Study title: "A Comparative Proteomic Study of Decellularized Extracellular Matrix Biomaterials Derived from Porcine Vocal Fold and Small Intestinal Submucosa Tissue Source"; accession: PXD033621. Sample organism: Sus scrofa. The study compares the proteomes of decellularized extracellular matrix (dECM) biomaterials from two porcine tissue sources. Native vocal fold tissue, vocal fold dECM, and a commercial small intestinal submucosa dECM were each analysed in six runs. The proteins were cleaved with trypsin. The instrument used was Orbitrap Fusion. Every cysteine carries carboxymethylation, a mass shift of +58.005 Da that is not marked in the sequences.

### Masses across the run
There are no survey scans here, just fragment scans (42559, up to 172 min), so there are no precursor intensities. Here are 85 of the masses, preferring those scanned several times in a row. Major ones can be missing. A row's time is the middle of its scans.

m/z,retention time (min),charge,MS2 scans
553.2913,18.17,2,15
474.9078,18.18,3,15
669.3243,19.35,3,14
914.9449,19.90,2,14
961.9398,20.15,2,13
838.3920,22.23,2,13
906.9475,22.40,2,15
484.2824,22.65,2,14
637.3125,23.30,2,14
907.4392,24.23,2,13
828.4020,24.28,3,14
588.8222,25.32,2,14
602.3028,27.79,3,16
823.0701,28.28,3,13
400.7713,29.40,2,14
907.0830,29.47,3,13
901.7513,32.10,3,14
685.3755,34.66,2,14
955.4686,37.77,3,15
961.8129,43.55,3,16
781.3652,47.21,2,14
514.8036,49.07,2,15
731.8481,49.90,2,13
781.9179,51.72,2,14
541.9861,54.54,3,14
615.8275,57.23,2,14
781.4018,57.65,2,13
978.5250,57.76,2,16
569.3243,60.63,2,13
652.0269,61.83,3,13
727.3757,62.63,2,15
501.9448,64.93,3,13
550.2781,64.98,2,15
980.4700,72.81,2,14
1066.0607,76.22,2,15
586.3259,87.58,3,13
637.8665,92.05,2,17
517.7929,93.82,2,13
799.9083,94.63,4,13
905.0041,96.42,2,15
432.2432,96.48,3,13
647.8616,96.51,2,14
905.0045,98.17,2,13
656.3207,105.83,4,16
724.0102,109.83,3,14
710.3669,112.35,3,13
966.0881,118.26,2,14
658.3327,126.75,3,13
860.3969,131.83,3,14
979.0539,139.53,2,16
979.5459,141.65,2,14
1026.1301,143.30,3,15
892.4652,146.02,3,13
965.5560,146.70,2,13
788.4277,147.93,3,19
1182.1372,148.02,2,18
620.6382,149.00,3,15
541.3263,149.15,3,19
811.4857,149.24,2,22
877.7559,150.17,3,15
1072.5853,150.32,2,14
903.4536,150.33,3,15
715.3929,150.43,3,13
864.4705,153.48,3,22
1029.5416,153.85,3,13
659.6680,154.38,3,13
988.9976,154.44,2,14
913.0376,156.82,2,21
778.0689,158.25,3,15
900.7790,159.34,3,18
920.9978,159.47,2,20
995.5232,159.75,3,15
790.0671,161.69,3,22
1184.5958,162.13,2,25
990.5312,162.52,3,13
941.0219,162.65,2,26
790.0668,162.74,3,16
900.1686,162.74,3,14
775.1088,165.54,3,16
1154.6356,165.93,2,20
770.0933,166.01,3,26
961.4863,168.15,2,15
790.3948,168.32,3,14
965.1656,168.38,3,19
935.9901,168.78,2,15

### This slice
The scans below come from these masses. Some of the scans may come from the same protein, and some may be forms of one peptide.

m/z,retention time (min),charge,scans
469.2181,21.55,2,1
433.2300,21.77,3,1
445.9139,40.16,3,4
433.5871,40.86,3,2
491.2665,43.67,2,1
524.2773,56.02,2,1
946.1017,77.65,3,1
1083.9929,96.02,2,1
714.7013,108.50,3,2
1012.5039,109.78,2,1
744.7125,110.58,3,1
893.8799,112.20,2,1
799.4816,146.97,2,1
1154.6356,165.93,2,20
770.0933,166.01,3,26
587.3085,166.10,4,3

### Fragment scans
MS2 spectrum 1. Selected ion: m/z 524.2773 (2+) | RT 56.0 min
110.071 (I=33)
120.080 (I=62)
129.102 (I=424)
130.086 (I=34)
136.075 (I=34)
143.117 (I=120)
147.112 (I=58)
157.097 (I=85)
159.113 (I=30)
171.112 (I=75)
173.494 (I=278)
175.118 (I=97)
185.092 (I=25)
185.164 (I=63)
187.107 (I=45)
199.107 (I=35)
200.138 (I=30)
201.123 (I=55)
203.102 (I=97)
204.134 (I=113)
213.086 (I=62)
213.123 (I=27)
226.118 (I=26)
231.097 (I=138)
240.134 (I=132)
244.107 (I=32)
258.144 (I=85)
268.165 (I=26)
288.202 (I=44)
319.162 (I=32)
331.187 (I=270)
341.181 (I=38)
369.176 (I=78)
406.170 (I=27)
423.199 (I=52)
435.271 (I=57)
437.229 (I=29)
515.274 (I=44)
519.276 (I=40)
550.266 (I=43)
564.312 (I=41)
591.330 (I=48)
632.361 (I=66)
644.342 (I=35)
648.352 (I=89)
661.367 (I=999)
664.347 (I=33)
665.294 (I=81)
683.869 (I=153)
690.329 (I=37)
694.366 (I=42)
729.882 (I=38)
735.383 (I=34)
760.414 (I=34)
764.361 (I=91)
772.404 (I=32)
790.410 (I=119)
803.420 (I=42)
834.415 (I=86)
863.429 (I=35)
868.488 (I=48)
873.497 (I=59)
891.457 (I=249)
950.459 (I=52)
Assignment: GVTEPEFLR 99%
Source protein: Collagen type VI alpha 6 chain (COL6A6, A0A8D1BDC1)
Fragment annotation:
120.080,Imm-F
129.102,a2
157.097,b2
175.118,y1
201.123,int VT
203.102,int TE-CO
213.086,int TE-H2O
231.097,int TE
240.134,b3-H2O
258.144,b3
288.202,y2
331.187,y5^2
369.176,b4-H2O
435.271,y3
437.229,y7-H2O^2
515.274,p-H2O^2
564.312,y4
644.342,y5-NH3
661.367,y5
772.404,y6-H2O
790.410,y6
891.457,y7

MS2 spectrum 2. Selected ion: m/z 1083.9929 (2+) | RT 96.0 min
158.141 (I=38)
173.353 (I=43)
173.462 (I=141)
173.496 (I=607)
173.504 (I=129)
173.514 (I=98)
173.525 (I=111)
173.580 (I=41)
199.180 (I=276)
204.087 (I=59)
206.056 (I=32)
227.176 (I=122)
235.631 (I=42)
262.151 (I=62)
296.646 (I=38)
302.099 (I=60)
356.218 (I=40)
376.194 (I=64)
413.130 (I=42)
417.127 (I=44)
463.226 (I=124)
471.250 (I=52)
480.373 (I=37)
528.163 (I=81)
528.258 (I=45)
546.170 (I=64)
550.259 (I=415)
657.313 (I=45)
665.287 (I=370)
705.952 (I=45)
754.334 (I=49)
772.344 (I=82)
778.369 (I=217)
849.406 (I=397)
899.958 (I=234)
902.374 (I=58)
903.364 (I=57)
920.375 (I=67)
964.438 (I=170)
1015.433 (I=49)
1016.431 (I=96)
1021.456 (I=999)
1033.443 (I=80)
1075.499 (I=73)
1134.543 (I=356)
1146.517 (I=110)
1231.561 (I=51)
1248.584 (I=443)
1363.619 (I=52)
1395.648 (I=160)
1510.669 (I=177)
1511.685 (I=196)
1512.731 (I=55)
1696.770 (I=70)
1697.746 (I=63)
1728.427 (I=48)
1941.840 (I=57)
Assignment: LLEDGEDFNLGDALDSSNSR 99%
Source protein: Keratin 18 (KRT18, A0A4X1WBK2) (or a close relative)
Fragment annotation:
199.180,a2
227.176,b2
262.151,y2
302.099,int EDG
356.218,b3
376.194,y3
417.127,int DGED
463.226,y4
471.250,b4
528.258,b5
550.259,y5
657.313,b6
665.287,y6
754.334,b7-H2O
772.344,b7
778.369,y7
849.406,y8
964.438,y9
1015.433,b9-H2O
1016.431,b9-NH3
1021.456,y10
1033.443,b9
1134.543,y11
1146.517,b10
1231.561,y12-NH3
1248.584,y12
1395.648,y13
1510.669,y14
1511.685,y14 13C

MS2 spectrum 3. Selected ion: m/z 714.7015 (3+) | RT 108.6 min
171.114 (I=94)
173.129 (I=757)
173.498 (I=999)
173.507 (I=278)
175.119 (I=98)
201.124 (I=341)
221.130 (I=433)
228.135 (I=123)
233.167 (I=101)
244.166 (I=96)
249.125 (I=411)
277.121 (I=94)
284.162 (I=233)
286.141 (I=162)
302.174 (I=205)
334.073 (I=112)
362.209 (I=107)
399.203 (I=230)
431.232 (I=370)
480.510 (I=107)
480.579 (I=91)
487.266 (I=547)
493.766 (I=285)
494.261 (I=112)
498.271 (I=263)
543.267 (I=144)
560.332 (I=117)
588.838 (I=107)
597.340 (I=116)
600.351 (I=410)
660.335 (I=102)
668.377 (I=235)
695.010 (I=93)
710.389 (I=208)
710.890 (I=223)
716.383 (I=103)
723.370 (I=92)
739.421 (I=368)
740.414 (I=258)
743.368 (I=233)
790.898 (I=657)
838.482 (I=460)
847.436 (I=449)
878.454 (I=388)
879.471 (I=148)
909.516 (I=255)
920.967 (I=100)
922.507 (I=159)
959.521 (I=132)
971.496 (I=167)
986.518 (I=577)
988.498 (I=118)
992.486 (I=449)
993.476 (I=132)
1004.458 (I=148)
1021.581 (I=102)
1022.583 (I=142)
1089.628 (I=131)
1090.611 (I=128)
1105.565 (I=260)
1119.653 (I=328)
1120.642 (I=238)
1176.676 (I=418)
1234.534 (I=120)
Assignment: SITFLCGDAGPLAVAAVVHDK 99%
Source protein: Glutathione S-transferase LANCL1 (LANCL1, A0A8D0MU85)
Fragment annotation:
171.114,int AV
173.129,a2
201.124,b2
221.130,int TF-CO
249.125,int TF
284.162,b3-H2O
302.174,b3
334.073,int CGD
362.209,int ITF
399.203,y3
431.232,b4-H2O
498.271,y4
560.332,y11^2
588.838,y12^2
597.340,y5
668.377,y6
710.389,y15^2
710.890,y15^2 13C
739.421,y7
790.898,y16^2
838.482,y8
847.436,y17^2
909.516,y9
920.967,y18^2
971.496,y19^2
1022.583,y10
1119.653,y11
1176.676,y12

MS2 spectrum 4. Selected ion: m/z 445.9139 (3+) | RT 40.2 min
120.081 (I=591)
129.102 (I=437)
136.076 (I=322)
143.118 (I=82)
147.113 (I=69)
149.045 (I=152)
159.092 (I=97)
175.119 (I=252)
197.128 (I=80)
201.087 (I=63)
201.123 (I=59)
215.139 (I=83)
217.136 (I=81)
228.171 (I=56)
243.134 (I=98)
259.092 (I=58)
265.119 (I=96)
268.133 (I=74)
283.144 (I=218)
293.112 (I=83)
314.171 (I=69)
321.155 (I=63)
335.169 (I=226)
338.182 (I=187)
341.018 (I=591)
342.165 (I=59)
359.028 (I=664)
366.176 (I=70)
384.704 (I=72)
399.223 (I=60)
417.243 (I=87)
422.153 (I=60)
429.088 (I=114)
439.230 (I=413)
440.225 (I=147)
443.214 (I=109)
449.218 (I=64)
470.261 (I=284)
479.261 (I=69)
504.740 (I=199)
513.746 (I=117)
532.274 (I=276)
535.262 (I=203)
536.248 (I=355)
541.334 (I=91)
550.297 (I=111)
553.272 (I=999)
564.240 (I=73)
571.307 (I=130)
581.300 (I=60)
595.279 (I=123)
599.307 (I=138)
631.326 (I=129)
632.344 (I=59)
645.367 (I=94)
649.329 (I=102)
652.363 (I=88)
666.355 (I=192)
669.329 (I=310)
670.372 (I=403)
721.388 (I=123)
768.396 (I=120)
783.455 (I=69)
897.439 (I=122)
Assignment: VKLEAEINTYR 98%
Source protein: Keratin 18 (KRT18, A0A4X1WBK2) (or a close relative)
Fragment annotation:
136.076,Imm-Y
175.119,y1
228.171,b2
268.133,y4-H2O^2
314.171,int LEA
321.155,y2-NH3
338.182,y2
439.230,y3
443.214,int LEAE
535.262,y4-H2O
536.248,y4-NH3
541.334,b5
553.272,y4
649.329,y5-NH3
652.363,b6-H2O
666.355,y5
670.372,b6
783.455,b7

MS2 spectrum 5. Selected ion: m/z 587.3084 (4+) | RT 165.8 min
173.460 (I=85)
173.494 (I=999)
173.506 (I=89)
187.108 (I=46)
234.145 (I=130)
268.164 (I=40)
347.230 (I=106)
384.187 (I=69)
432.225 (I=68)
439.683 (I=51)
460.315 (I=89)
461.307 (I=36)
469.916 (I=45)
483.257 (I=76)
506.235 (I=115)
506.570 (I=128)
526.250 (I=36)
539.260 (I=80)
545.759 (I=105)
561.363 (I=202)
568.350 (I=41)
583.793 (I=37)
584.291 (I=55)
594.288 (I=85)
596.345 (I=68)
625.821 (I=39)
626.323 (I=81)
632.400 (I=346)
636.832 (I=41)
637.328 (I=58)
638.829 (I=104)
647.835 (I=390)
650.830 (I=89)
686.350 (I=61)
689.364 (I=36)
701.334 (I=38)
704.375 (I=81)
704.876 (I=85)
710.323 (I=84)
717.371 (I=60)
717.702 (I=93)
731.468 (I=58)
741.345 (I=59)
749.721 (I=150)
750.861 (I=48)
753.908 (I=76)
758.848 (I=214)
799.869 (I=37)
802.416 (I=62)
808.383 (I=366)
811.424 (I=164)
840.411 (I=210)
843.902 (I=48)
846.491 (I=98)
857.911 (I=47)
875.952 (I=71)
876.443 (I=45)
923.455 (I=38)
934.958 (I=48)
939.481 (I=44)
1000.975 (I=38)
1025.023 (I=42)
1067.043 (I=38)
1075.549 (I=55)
Assignment: VPTANLEDVLPLAEDVATILSK with a calcium ion in place of two protons (+37.947 Da) (unlocalised) 90%
Source protein: Vitamin D-binding protein (GC, A0A8D0T3D6)
Fragment annotation:
234.145,y2
347.230,y3
384.187,int PTAN
460.315,y4
483.257,b5
561.363,y5
568.350,a6
596.345,b6
632.400,y6
638.829,y12-H2O^2
647.835,y12^2
704.375,y13^2
704.876,y13^2 13C
731.468,y7
753.908,y14^2
802.416,y15-H2O^2
811.424,y15^2
840.411,b8
846.491,y8
875.952,y16^2
939.481,b9
1025.023,y19^2
1067.043,y20-NH3^2
1075.549,y20^2

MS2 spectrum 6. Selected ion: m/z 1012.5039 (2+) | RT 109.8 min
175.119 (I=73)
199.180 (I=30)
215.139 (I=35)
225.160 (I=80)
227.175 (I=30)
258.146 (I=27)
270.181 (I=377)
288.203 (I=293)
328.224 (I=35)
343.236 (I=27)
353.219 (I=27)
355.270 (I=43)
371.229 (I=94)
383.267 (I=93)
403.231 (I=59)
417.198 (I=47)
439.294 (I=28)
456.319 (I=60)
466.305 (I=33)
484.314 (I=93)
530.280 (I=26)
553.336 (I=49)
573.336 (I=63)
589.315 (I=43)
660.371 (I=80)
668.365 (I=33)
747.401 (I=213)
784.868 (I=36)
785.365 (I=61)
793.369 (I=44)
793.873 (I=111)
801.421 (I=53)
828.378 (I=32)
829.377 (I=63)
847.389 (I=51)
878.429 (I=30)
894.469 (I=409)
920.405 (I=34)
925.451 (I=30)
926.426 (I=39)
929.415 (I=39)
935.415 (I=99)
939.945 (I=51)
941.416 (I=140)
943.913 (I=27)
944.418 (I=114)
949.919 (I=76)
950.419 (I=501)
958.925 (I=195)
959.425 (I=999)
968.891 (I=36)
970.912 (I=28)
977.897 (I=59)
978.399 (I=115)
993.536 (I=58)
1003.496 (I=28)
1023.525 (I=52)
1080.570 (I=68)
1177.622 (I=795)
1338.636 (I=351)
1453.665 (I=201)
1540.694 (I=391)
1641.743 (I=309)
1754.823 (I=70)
Assignment: GVILTSDCPSVFSSGLDLR 99%
Source protein: Enoyl-CoA delta isomerase 1, mitochondrial (ECI1, A0A8D0QJI7)
Fragment annotation:
175.119,y1
199.180,int IL-CO
215.139,int LT
227.175,int IL
258.146,int SGL
270.181,b3
288.203,y2
328.224,int ILT
355.270,a4
383.267,b4
403.231,y3
417.198,int LTSD
456.319,a5
466.305,b5-H2O
484.314,b5
553.336,b6-H2O
573.336,y5
589.315,y11^2
660.371,y6
668.365,b7-H2O
747.401,y7
829.377,b8-H2O
847.389,b8
894.469,y8
925.451,y17-H2O^2
926.426,b9-H2O
993.536,y9
1003.496,p-H2O^2
1080.570,y10
1177.622,y11
1338.636,y12
1453.665,y13
1540.694,y14
1641.743,y15
1754.823,y16

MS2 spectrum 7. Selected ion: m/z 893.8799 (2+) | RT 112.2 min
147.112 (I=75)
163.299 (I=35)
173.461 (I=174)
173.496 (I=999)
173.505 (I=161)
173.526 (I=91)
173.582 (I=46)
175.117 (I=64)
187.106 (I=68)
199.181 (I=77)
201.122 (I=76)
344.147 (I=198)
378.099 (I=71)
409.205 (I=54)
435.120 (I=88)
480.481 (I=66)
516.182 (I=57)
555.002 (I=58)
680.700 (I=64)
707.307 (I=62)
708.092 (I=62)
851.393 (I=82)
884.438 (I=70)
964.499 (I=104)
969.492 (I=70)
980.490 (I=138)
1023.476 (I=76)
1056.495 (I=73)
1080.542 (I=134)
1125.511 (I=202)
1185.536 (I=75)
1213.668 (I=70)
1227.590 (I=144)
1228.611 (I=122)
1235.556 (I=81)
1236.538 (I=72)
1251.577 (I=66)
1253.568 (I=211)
Assignment: TCDGVQCAFEELVEK 90%
Source protein: Ras-related protein Rab-18 (RAB18, A0A8D0UZ78)
Fragment annotation:
147.112,y1
378.099,b3
435.120,b4
516.182,b5-H2O
964.499,y8
1125.511,y9
1235.556,y10-H2O
1236.538,y10-NH3
1253.568,y10

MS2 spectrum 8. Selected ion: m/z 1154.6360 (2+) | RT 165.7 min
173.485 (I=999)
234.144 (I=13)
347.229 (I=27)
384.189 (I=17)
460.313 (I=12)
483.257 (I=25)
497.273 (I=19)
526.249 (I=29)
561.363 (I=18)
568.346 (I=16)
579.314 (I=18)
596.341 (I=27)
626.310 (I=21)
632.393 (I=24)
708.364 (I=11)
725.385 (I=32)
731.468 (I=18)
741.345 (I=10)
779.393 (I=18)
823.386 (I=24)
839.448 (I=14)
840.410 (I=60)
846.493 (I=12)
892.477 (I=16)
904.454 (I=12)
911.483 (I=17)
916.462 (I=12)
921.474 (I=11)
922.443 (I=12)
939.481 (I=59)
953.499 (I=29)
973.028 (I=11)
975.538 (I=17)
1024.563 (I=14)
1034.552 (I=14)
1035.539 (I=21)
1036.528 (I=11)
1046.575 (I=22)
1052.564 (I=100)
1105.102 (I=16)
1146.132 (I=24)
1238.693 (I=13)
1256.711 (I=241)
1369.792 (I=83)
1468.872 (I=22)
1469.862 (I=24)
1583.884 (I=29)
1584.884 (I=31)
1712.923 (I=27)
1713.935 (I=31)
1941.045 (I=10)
Against scan 5, this peptide measures about 37.95 Da lighter. The peaks in common include that scan's b9, y2, y3, y4, y5, y6, y7 and y8.
Assignment: VPTANLEDVLPLAEDVATILSK 99%
Source protein: Vitamin D-binding protein (GC, A0A8D0T3D6)
Fragment annotation:
234.144,y2
347.229,y3
384.189,int PTAN
460.313,y4
483.257,b5
497.273,int PTANL
526.249,int PLAED
561.363,y5
568.346,a6
579.314,b6-NH3
596.341,b6
632.393,y6
708.364,b7-NH3
725.385,b7
731.468,y7
823.386,b8-NH3
840.410,b8
846.493,y8
911.483,a9
921.474,b9-H2O
922.443,b9-NH3
939.481,b9
975.538,y9
1024.563,a10
1034.552,b10-H2O
1035.539,b10-NH3
1046.575,y10
1052.564,b10
1105.102,y21^2
1146.132,p-NH3^2
1238.693,y12-H2O
1256.711,y12
1369.792,y13
1468.872,y14
1583.884,y15
1584.884,y15 13C
1712.923,y16
1713.935,y16 13C

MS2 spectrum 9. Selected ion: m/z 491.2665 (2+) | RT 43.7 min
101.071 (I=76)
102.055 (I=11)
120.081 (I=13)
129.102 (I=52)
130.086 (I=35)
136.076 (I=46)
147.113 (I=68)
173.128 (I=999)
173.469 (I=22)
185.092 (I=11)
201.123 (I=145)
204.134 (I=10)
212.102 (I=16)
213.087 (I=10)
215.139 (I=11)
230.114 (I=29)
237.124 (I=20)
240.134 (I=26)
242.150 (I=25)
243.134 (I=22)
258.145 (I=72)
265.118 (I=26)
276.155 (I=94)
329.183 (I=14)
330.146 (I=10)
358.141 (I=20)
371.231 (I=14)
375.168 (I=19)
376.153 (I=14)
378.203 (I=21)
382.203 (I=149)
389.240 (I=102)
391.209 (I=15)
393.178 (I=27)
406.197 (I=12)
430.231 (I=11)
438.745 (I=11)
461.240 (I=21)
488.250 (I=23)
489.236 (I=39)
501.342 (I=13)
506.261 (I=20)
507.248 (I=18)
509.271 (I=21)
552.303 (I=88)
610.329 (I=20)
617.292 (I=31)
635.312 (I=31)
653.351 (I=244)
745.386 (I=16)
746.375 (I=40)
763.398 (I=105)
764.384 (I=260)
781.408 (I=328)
Assignment: SLQTYLEK 99%
Source protein: Enoyl-CoA delta isomerase 1, mitochondrial (ECI1, A0A8D0QJI7)
Fragment annotation:
101.071,Imm-Q
102.055,Imm-E
129.102,y1-H2O
130.086,y1-NH3
136.076,Imm-Y
147.113,y1
173.128,a2
201.123,b2
212.102,int QT-H2O
215.139,int LE-CO
230.114,int QT
237.124,int TY-CO
242.150,int LQ
243.134,int LE
258.145,y2-H2O
265.118,int TY
276.155,y2
329.183,b3
371.231,y3-H2O
375.168,int QTY-H2O
378.203,int TYL
382.203,y6-H2O^2
389.240,y3
391.209,y6^2
393.178,int QTY
406.197,int YLE
430.231,b4
438.745,y7-H2O^2
506.261,int LQTY
507.248,int TYLE
552.303,y4
653.351,y5
763.398,y6-H2O
764.384,y6-NH3
781.408,y6

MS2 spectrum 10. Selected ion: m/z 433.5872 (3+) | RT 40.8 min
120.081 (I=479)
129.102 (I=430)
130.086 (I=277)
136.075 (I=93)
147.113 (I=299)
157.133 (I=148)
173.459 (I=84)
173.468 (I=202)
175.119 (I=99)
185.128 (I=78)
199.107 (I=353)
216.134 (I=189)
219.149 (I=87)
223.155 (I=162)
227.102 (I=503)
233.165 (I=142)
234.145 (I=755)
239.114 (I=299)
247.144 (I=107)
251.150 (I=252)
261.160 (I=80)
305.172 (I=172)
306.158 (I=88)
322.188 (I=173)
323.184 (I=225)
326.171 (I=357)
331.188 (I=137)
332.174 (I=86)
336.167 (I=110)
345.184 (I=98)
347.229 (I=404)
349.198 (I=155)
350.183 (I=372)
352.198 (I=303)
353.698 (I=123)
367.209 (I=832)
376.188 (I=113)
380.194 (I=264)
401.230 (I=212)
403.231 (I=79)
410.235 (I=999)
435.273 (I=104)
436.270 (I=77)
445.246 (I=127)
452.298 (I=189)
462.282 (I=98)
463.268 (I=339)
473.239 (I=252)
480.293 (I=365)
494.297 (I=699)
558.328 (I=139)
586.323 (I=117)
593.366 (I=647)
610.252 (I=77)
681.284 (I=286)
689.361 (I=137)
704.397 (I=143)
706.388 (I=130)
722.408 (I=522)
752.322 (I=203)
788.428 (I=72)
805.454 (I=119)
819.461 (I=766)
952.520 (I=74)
Assignment: KTHIPEVFLSK 99%
Source protein: Vitamin D-binding protein (GC, A0A8D0T3D6)
Fragment annotation:
120.081,Imm-F
129.102,y1-H2O
130.086,y1-NH3
147.113,y1
199.107,int PE-CO
216.134,y2-H2O
219.149,int VF-CO
223.155,int HI-CO
227.102,int PE
233.165,int FL-CO
234.145,y2
239.114,int TH
247.144,int VF
251.150,int HI
261.160,int FL
326.171,int PEV
345.184,b6-NH3^2
347.229,y3
349.198,b3-H2O
350.183,b3-NH3
352.198,int THI
353.698,b6^2
367.209,b3
376.188,int EVF
401.230,y7-H2O^2
403.231,b7^2
410.235,y7^2
452.298,a4
462.282,b4-H2O
463.268,b4-NH3
473.239,int PEVF
480.293,b4
494.297,y4
586.323,int PEVFL
593.366,y5
689.361,b6-NH3
704.397,y6-H2O
706.388,b6
722.408,y6
788.428,b7-NH3
805.454,b7
819.461,y7
952.520,b8

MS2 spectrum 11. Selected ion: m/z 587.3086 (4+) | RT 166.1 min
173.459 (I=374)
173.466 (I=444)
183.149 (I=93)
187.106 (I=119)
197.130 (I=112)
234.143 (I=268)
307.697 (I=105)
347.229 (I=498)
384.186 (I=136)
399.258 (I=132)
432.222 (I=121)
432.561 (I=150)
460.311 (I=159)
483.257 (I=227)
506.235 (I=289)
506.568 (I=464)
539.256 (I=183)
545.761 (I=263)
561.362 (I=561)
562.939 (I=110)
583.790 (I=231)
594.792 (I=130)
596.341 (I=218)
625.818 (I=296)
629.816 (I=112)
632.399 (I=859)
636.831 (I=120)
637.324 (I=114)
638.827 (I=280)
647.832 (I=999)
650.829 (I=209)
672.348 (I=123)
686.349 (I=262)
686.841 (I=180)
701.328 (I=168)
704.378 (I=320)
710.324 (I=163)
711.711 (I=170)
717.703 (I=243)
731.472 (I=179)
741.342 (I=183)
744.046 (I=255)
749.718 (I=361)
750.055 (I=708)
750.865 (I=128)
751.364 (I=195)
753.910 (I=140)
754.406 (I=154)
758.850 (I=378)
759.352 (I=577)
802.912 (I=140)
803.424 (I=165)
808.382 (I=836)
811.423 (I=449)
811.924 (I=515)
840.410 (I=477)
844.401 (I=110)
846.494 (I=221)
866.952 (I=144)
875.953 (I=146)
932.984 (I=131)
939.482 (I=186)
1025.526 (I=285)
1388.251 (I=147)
Same precursor as scan 5 and at about the same time. Shared peaks include scan 5's y6, y7, y8, y12^2, y13^2, y14^2, y15^2 and y16^2.
Assignment: VPTANLEDVLPLAEDVATILSK and a calcium ion in place of two protons (+37.947 Da), position not fixed by the fragments 90%
Source protein: Vitamin D-binding protein (GC, A0A8D0T3D6)
Fragment annotation:
197.130,b2
234.143,y2
307.697,y6-H2O^2
347.229,y3
384.186,int PTAN
399.258,int ATIL
460.311,y4
483.257,b5
561.362,y5
596.341,b6
632.399,y6
638.827,y12-H2O^2
647.832,y12^2
704.378,y13^2
731.472,y7
753.910,y14^2
754.406,y14^2 13C
802.912,y15-NH3^2
811.423,y15^2
811.924,y15^2 13C
840.410,b8
846.494,y8
866.952,y16-H2O^2
875.953,y16^2
939.482,b9

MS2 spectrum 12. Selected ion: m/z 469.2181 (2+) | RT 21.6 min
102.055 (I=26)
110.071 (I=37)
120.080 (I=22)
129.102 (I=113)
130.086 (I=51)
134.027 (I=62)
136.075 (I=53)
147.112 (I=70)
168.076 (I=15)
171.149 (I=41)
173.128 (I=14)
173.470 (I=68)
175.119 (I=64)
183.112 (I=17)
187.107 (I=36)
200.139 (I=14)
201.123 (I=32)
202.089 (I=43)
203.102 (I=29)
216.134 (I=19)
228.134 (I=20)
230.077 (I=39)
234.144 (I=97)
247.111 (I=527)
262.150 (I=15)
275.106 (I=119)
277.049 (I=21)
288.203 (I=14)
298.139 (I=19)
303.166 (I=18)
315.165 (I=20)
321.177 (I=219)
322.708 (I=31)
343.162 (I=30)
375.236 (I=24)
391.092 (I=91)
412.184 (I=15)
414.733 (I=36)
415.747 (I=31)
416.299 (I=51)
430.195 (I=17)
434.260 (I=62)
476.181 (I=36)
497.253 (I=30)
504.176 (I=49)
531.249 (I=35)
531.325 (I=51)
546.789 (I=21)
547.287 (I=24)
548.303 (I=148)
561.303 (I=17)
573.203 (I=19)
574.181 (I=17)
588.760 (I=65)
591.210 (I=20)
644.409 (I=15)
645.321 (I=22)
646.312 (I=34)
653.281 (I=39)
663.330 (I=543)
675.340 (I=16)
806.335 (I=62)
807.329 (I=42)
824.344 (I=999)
Assignment: ICDNLSSK 90% / LCDNLSSK 5%
Source protein: Vitamin D-binding protein (GC, A0A8D0T3D6)
Fragment annotation (best match):
129.102,y1-H2O
130.086,y1-NH3
147.112,y1
173.128,int LS-CO
183.112,int LS-H2O
200.139,int NL-CO
201.123,int LS
216.134,y2-H2O
228.134,int NL
230.077,int DN
234.144,y2
247.111,a2
275.106,b2
277.049,int CD
303.166,y3-H2O
315.165,int NLS
321.177,y3
343.162,int DNL
391.092,int CDN
430.195,int DNLS
434.260,y4
476.181,a4
504.176,b4
548.303,y5
645.321,y6-H2O
663.330,y6
806.335,y7-H2O
824.344,y7

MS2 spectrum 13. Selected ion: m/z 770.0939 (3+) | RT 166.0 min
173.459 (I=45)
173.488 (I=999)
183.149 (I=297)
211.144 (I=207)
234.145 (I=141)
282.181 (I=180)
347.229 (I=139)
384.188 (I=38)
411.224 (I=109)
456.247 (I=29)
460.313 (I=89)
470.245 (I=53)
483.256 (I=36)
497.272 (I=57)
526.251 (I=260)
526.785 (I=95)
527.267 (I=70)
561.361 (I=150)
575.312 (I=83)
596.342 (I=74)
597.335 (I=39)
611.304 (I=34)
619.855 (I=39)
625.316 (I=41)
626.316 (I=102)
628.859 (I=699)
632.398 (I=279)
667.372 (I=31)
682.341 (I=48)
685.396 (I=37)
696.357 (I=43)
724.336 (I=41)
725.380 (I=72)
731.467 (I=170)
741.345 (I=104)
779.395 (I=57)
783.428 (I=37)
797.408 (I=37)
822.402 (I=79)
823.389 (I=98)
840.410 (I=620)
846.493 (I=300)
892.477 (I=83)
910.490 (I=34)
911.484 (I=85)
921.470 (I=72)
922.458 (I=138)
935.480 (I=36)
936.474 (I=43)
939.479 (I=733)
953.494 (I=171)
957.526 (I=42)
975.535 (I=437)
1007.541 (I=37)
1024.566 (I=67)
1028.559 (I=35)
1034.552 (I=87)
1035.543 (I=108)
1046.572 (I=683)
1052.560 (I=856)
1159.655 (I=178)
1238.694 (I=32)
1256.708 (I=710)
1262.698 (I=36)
The same neutral mass as scan 8, in a different charge state and at about the same time. Recurring here: that scan's y4, y5, y6, y7, y8, y9, y10 and y12.
Assignment: VPTANLEDVLPLAEDVATILSK 98%
Source protein: Vitamin D-binding protein (GC, A0A8D0T3D6)
Fragment annotation:
183.149,int LP-CO
211.144,int LP
234.145,y2
282.181,int PLA
347.229,y3
384.188,int PTAN
411.224,int PLAE
460.313,y4
483.256,b5
497.272,int PTANL
526.251,int PLAED
561.361,y5
596.342,b6
619.855,y12-H2O^2
625.316,int PLAEDV
626.316,int PTANLE
628.859,y12^2
632.398,y6
685.396,y13^2
725.380,b7
731.467,y7
822.402,b8-H2O
823.389,b8-NH3
840.410,b8
846.493,y8
911.484,a9
921.470,b9-H2O
922.458,b9-NH3
939.479,b9
957.526,y9-H2O
975.535,y9
1024.566,a10
1028.559,y10-H2O
1034.552,b10-H2O
1035.543,b10-NH3
1046.572,y10
1052.560,b10
1159.655,y11
1238.694,y12-H2O
1256.708,y12
1262.698,b12

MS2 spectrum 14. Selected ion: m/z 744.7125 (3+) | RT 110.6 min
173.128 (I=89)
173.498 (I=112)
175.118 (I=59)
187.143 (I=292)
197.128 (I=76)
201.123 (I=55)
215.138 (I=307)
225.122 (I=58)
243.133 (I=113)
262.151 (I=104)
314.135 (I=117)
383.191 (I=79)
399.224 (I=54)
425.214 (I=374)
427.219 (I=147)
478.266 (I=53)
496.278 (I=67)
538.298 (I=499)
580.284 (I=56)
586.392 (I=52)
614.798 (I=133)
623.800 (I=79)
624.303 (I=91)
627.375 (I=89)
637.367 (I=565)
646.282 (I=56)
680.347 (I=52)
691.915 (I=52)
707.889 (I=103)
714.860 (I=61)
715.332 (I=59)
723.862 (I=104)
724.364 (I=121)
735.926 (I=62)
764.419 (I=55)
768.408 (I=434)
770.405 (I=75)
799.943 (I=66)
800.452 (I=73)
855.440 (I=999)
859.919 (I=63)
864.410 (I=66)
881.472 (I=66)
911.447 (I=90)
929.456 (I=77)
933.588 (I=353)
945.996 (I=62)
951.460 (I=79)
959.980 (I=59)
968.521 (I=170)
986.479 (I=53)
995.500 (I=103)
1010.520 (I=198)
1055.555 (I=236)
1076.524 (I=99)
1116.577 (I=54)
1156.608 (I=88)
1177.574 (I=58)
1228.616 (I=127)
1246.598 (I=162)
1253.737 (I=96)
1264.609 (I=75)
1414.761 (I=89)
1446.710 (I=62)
Assignment: ELASLGKDDFTSLSMVLYSR 99%
Source protein: Vitamin D-binding protein (GC, A0A8D0T3D6)
Fragment annotation:
173.128,int SL-CO
175.118,y1
201.123,int SL
215.138,a2
225.122,b2-H2O
243.133,b2
262.151,y2
383.191,b4-H2O
425.214,y3
496.278,b5-H2O
538.298,y4
580.284,b11-H2O^2
623.800,b12-H2O^2
624.303,b12-H2O^2 13C
637.367,y5
680.347,b13-H2O^2
723.862,b14-H2O^2
724.364,b14-H2O^2 13C
768.408,y6
855.440,y7
859.919,y15^2
911.447,b9-H2O
929.456,b9
951.460,y17-NH3^2
959.980,y17^2
968.521,y8
995.500,y18^2
1055.555,y9
1076.524,b10
1156.608,y10
1177.574,b11
1246.598,b12-H2O
1264.609,b12
1446.710,b14-H2O

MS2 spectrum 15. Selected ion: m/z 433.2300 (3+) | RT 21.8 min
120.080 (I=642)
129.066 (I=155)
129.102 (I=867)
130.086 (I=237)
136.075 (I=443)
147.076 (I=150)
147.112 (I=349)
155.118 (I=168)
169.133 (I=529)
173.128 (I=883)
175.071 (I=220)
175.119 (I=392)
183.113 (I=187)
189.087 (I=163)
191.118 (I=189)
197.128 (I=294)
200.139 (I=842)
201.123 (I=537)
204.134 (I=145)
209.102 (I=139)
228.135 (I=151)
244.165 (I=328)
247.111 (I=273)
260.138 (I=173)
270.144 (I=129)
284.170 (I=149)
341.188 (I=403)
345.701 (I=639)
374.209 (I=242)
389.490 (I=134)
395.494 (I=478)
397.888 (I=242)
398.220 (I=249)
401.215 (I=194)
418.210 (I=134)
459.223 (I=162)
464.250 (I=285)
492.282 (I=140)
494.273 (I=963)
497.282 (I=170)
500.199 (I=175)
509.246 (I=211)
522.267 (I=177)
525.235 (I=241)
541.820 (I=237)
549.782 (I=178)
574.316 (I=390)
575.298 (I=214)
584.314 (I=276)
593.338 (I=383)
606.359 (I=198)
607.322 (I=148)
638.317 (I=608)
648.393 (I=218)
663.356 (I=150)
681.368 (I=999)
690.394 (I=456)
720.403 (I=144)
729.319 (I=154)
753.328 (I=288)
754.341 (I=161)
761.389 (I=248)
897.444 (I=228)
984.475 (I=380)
Assignment: ISLSSEPSGGVHK 99%
Source protein: Alpha-1,4 glucan phosphorylase (A0A4X1SEW9)
Fragment annotation:
129.102,y1-H2O
130.086,y1-NH3
147.112,y1
173.128,a2
183.113,b2-H2O
201.123,b2
284.170,y2
341.188,y7^2
497.282,y5
584.314,y6
663.356,y7-H2O
681.368,y7
897.444,y9
984.475,y10

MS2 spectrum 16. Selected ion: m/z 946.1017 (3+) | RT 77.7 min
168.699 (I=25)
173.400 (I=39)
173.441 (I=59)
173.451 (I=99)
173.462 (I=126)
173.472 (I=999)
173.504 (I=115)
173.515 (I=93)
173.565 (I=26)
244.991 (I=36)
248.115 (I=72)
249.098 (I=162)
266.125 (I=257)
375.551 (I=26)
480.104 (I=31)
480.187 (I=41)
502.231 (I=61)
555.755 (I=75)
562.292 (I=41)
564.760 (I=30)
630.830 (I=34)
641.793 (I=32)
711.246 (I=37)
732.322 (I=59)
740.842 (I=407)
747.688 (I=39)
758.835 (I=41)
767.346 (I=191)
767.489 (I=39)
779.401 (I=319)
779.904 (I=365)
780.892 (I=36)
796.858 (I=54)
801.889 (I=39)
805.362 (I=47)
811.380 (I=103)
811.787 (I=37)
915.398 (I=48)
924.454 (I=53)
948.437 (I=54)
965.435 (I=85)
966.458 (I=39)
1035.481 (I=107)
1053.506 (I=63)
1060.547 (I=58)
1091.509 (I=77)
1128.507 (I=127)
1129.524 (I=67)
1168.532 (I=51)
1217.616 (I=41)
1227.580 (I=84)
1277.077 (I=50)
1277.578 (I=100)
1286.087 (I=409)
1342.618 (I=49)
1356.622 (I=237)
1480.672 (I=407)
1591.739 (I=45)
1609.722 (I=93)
Assignment: HQPQEFPTYVEPTNDEICEAFRK 99%
Source protein: Vitamin D-binding protein (GC, A0A8D0T3D6)
Fragment annotation:
248.115,b2-H2O
249.098,b2-NH3
266.125,b2
502.231,int PQEF
555.755,b9-H2O^2
564.760,b9^2
641.793,y10^2
732.322,y12-NH3^2
740.842,y12^2
767.346,b6
796.858,y13-NH3^2
805.362,y13^2
811.380,y6
924.454,y7
965.435,b8
1035.481,y17^2
1053.506,y8
1128.507,b9
1168.532,y9
1227.580,b10
1277.077,y21-H2O^2
1277.578,y21-NH3^2
1286.087,y21^2
1356.622,b11
1480.672,y12
1609.722,y13

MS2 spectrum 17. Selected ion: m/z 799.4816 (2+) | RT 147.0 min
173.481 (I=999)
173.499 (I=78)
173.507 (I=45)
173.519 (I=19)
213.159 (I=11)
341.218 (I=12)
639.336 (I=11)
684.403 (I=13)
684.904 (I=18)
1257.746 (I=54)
Assignment: VLQPLEEAVVIIFK 60%
Source protein: CD166 antigen (ALCAM, A0A8D0XIX9), if the peptide is right
Fragment annotation:
213.159,b2
341.218,b3
684.403,y12-H2O^2
684.904,y12-NH3^2
1257.746,y11

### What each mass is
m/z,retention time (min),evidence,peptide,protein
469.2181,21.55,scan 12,ICDNLSSK,Vitamin D-binding protein (A0A8D0T3D6)
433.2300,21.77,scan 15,ISLSSEPSGGVHK,"Alpha-1,4 glucan phosphorylase (A0A4X1SEW9)"
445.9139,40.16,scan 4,VKLEAEINTYR,KRT18 (or a close relative)
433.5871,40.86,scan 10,KTHIPEVFLSK,Vitamin D-binding protein (A0A8D0T3D6)
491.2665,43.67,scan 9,SLQTYLEK,ECI1
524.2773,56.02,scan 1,GVTEPEFLR,COL6A6
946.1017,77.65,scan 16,HQPQEFPTYVEPTNDEICEAFRK,Vitamin D-binding protein (A0A8D0T3D6)
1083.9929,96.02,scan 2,LLEDGEDFNLGDALDSSNSR,KRT18 (or a close relative)
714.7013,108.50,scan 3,SITFLCGDAGPLAVAAVVHDK,LANCL1
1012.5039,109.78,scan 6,GVILTSDCPSVFSSGLDLR,ECI1
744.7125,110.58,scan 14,ELASLGKDDFTSLSMVLYSR,Vitamin D-binding protein (A0A8D0T3D6)
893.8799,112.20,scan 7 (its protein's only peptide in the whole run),TCDGVQCAFEELVEK,RAB18 (rests on one peptide)
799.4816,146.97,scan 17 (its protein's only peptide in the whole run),VLQPLEEAVVIIFK (uncertain),"ALCAM, if the peptide is right (rests on one peptide)"
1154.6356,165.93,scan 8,VPTANLEDVLPLAEDVATILSK,Vitamin D-binding protein (A0A8D0T3D6)
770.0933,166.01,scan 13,VPTANLEDVLPLAEDVATILSK,Vitamin D-binding protein (A0A8D0T3D6)
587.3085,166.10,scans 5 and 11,"VPTANLEDVLPLAEDVATILSK, carrying a calcium ion in place of two protons (+37.947 Da) at an undetermined site",Vitamin D-binding protein (A0A8D0T3D6)

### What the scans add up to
- Scans 2 and 4: 2 peptides of Keratin 18 (KRT18, A0A4X1WBK2). These scans cover residues 364-374 and 376-395 of its 423 residues.
- Scans 5, 8, 10, 11, 12, 13, 14 and 16: 5 peptides of Vitamin D-binding protein (GC, A0A8D0T3D6). These scans cover residues 43-62, 140-162, 255-276, 297-304 and 365-375 of its 485 residues.
- Scans 6 and 9: 2 peptides of Enoyl-CoA delta isomerase 1, mitochondrial (ECI1, A0A8D0QJI7). These scans cover residues 105-123 and 301-308 of its 314 residues.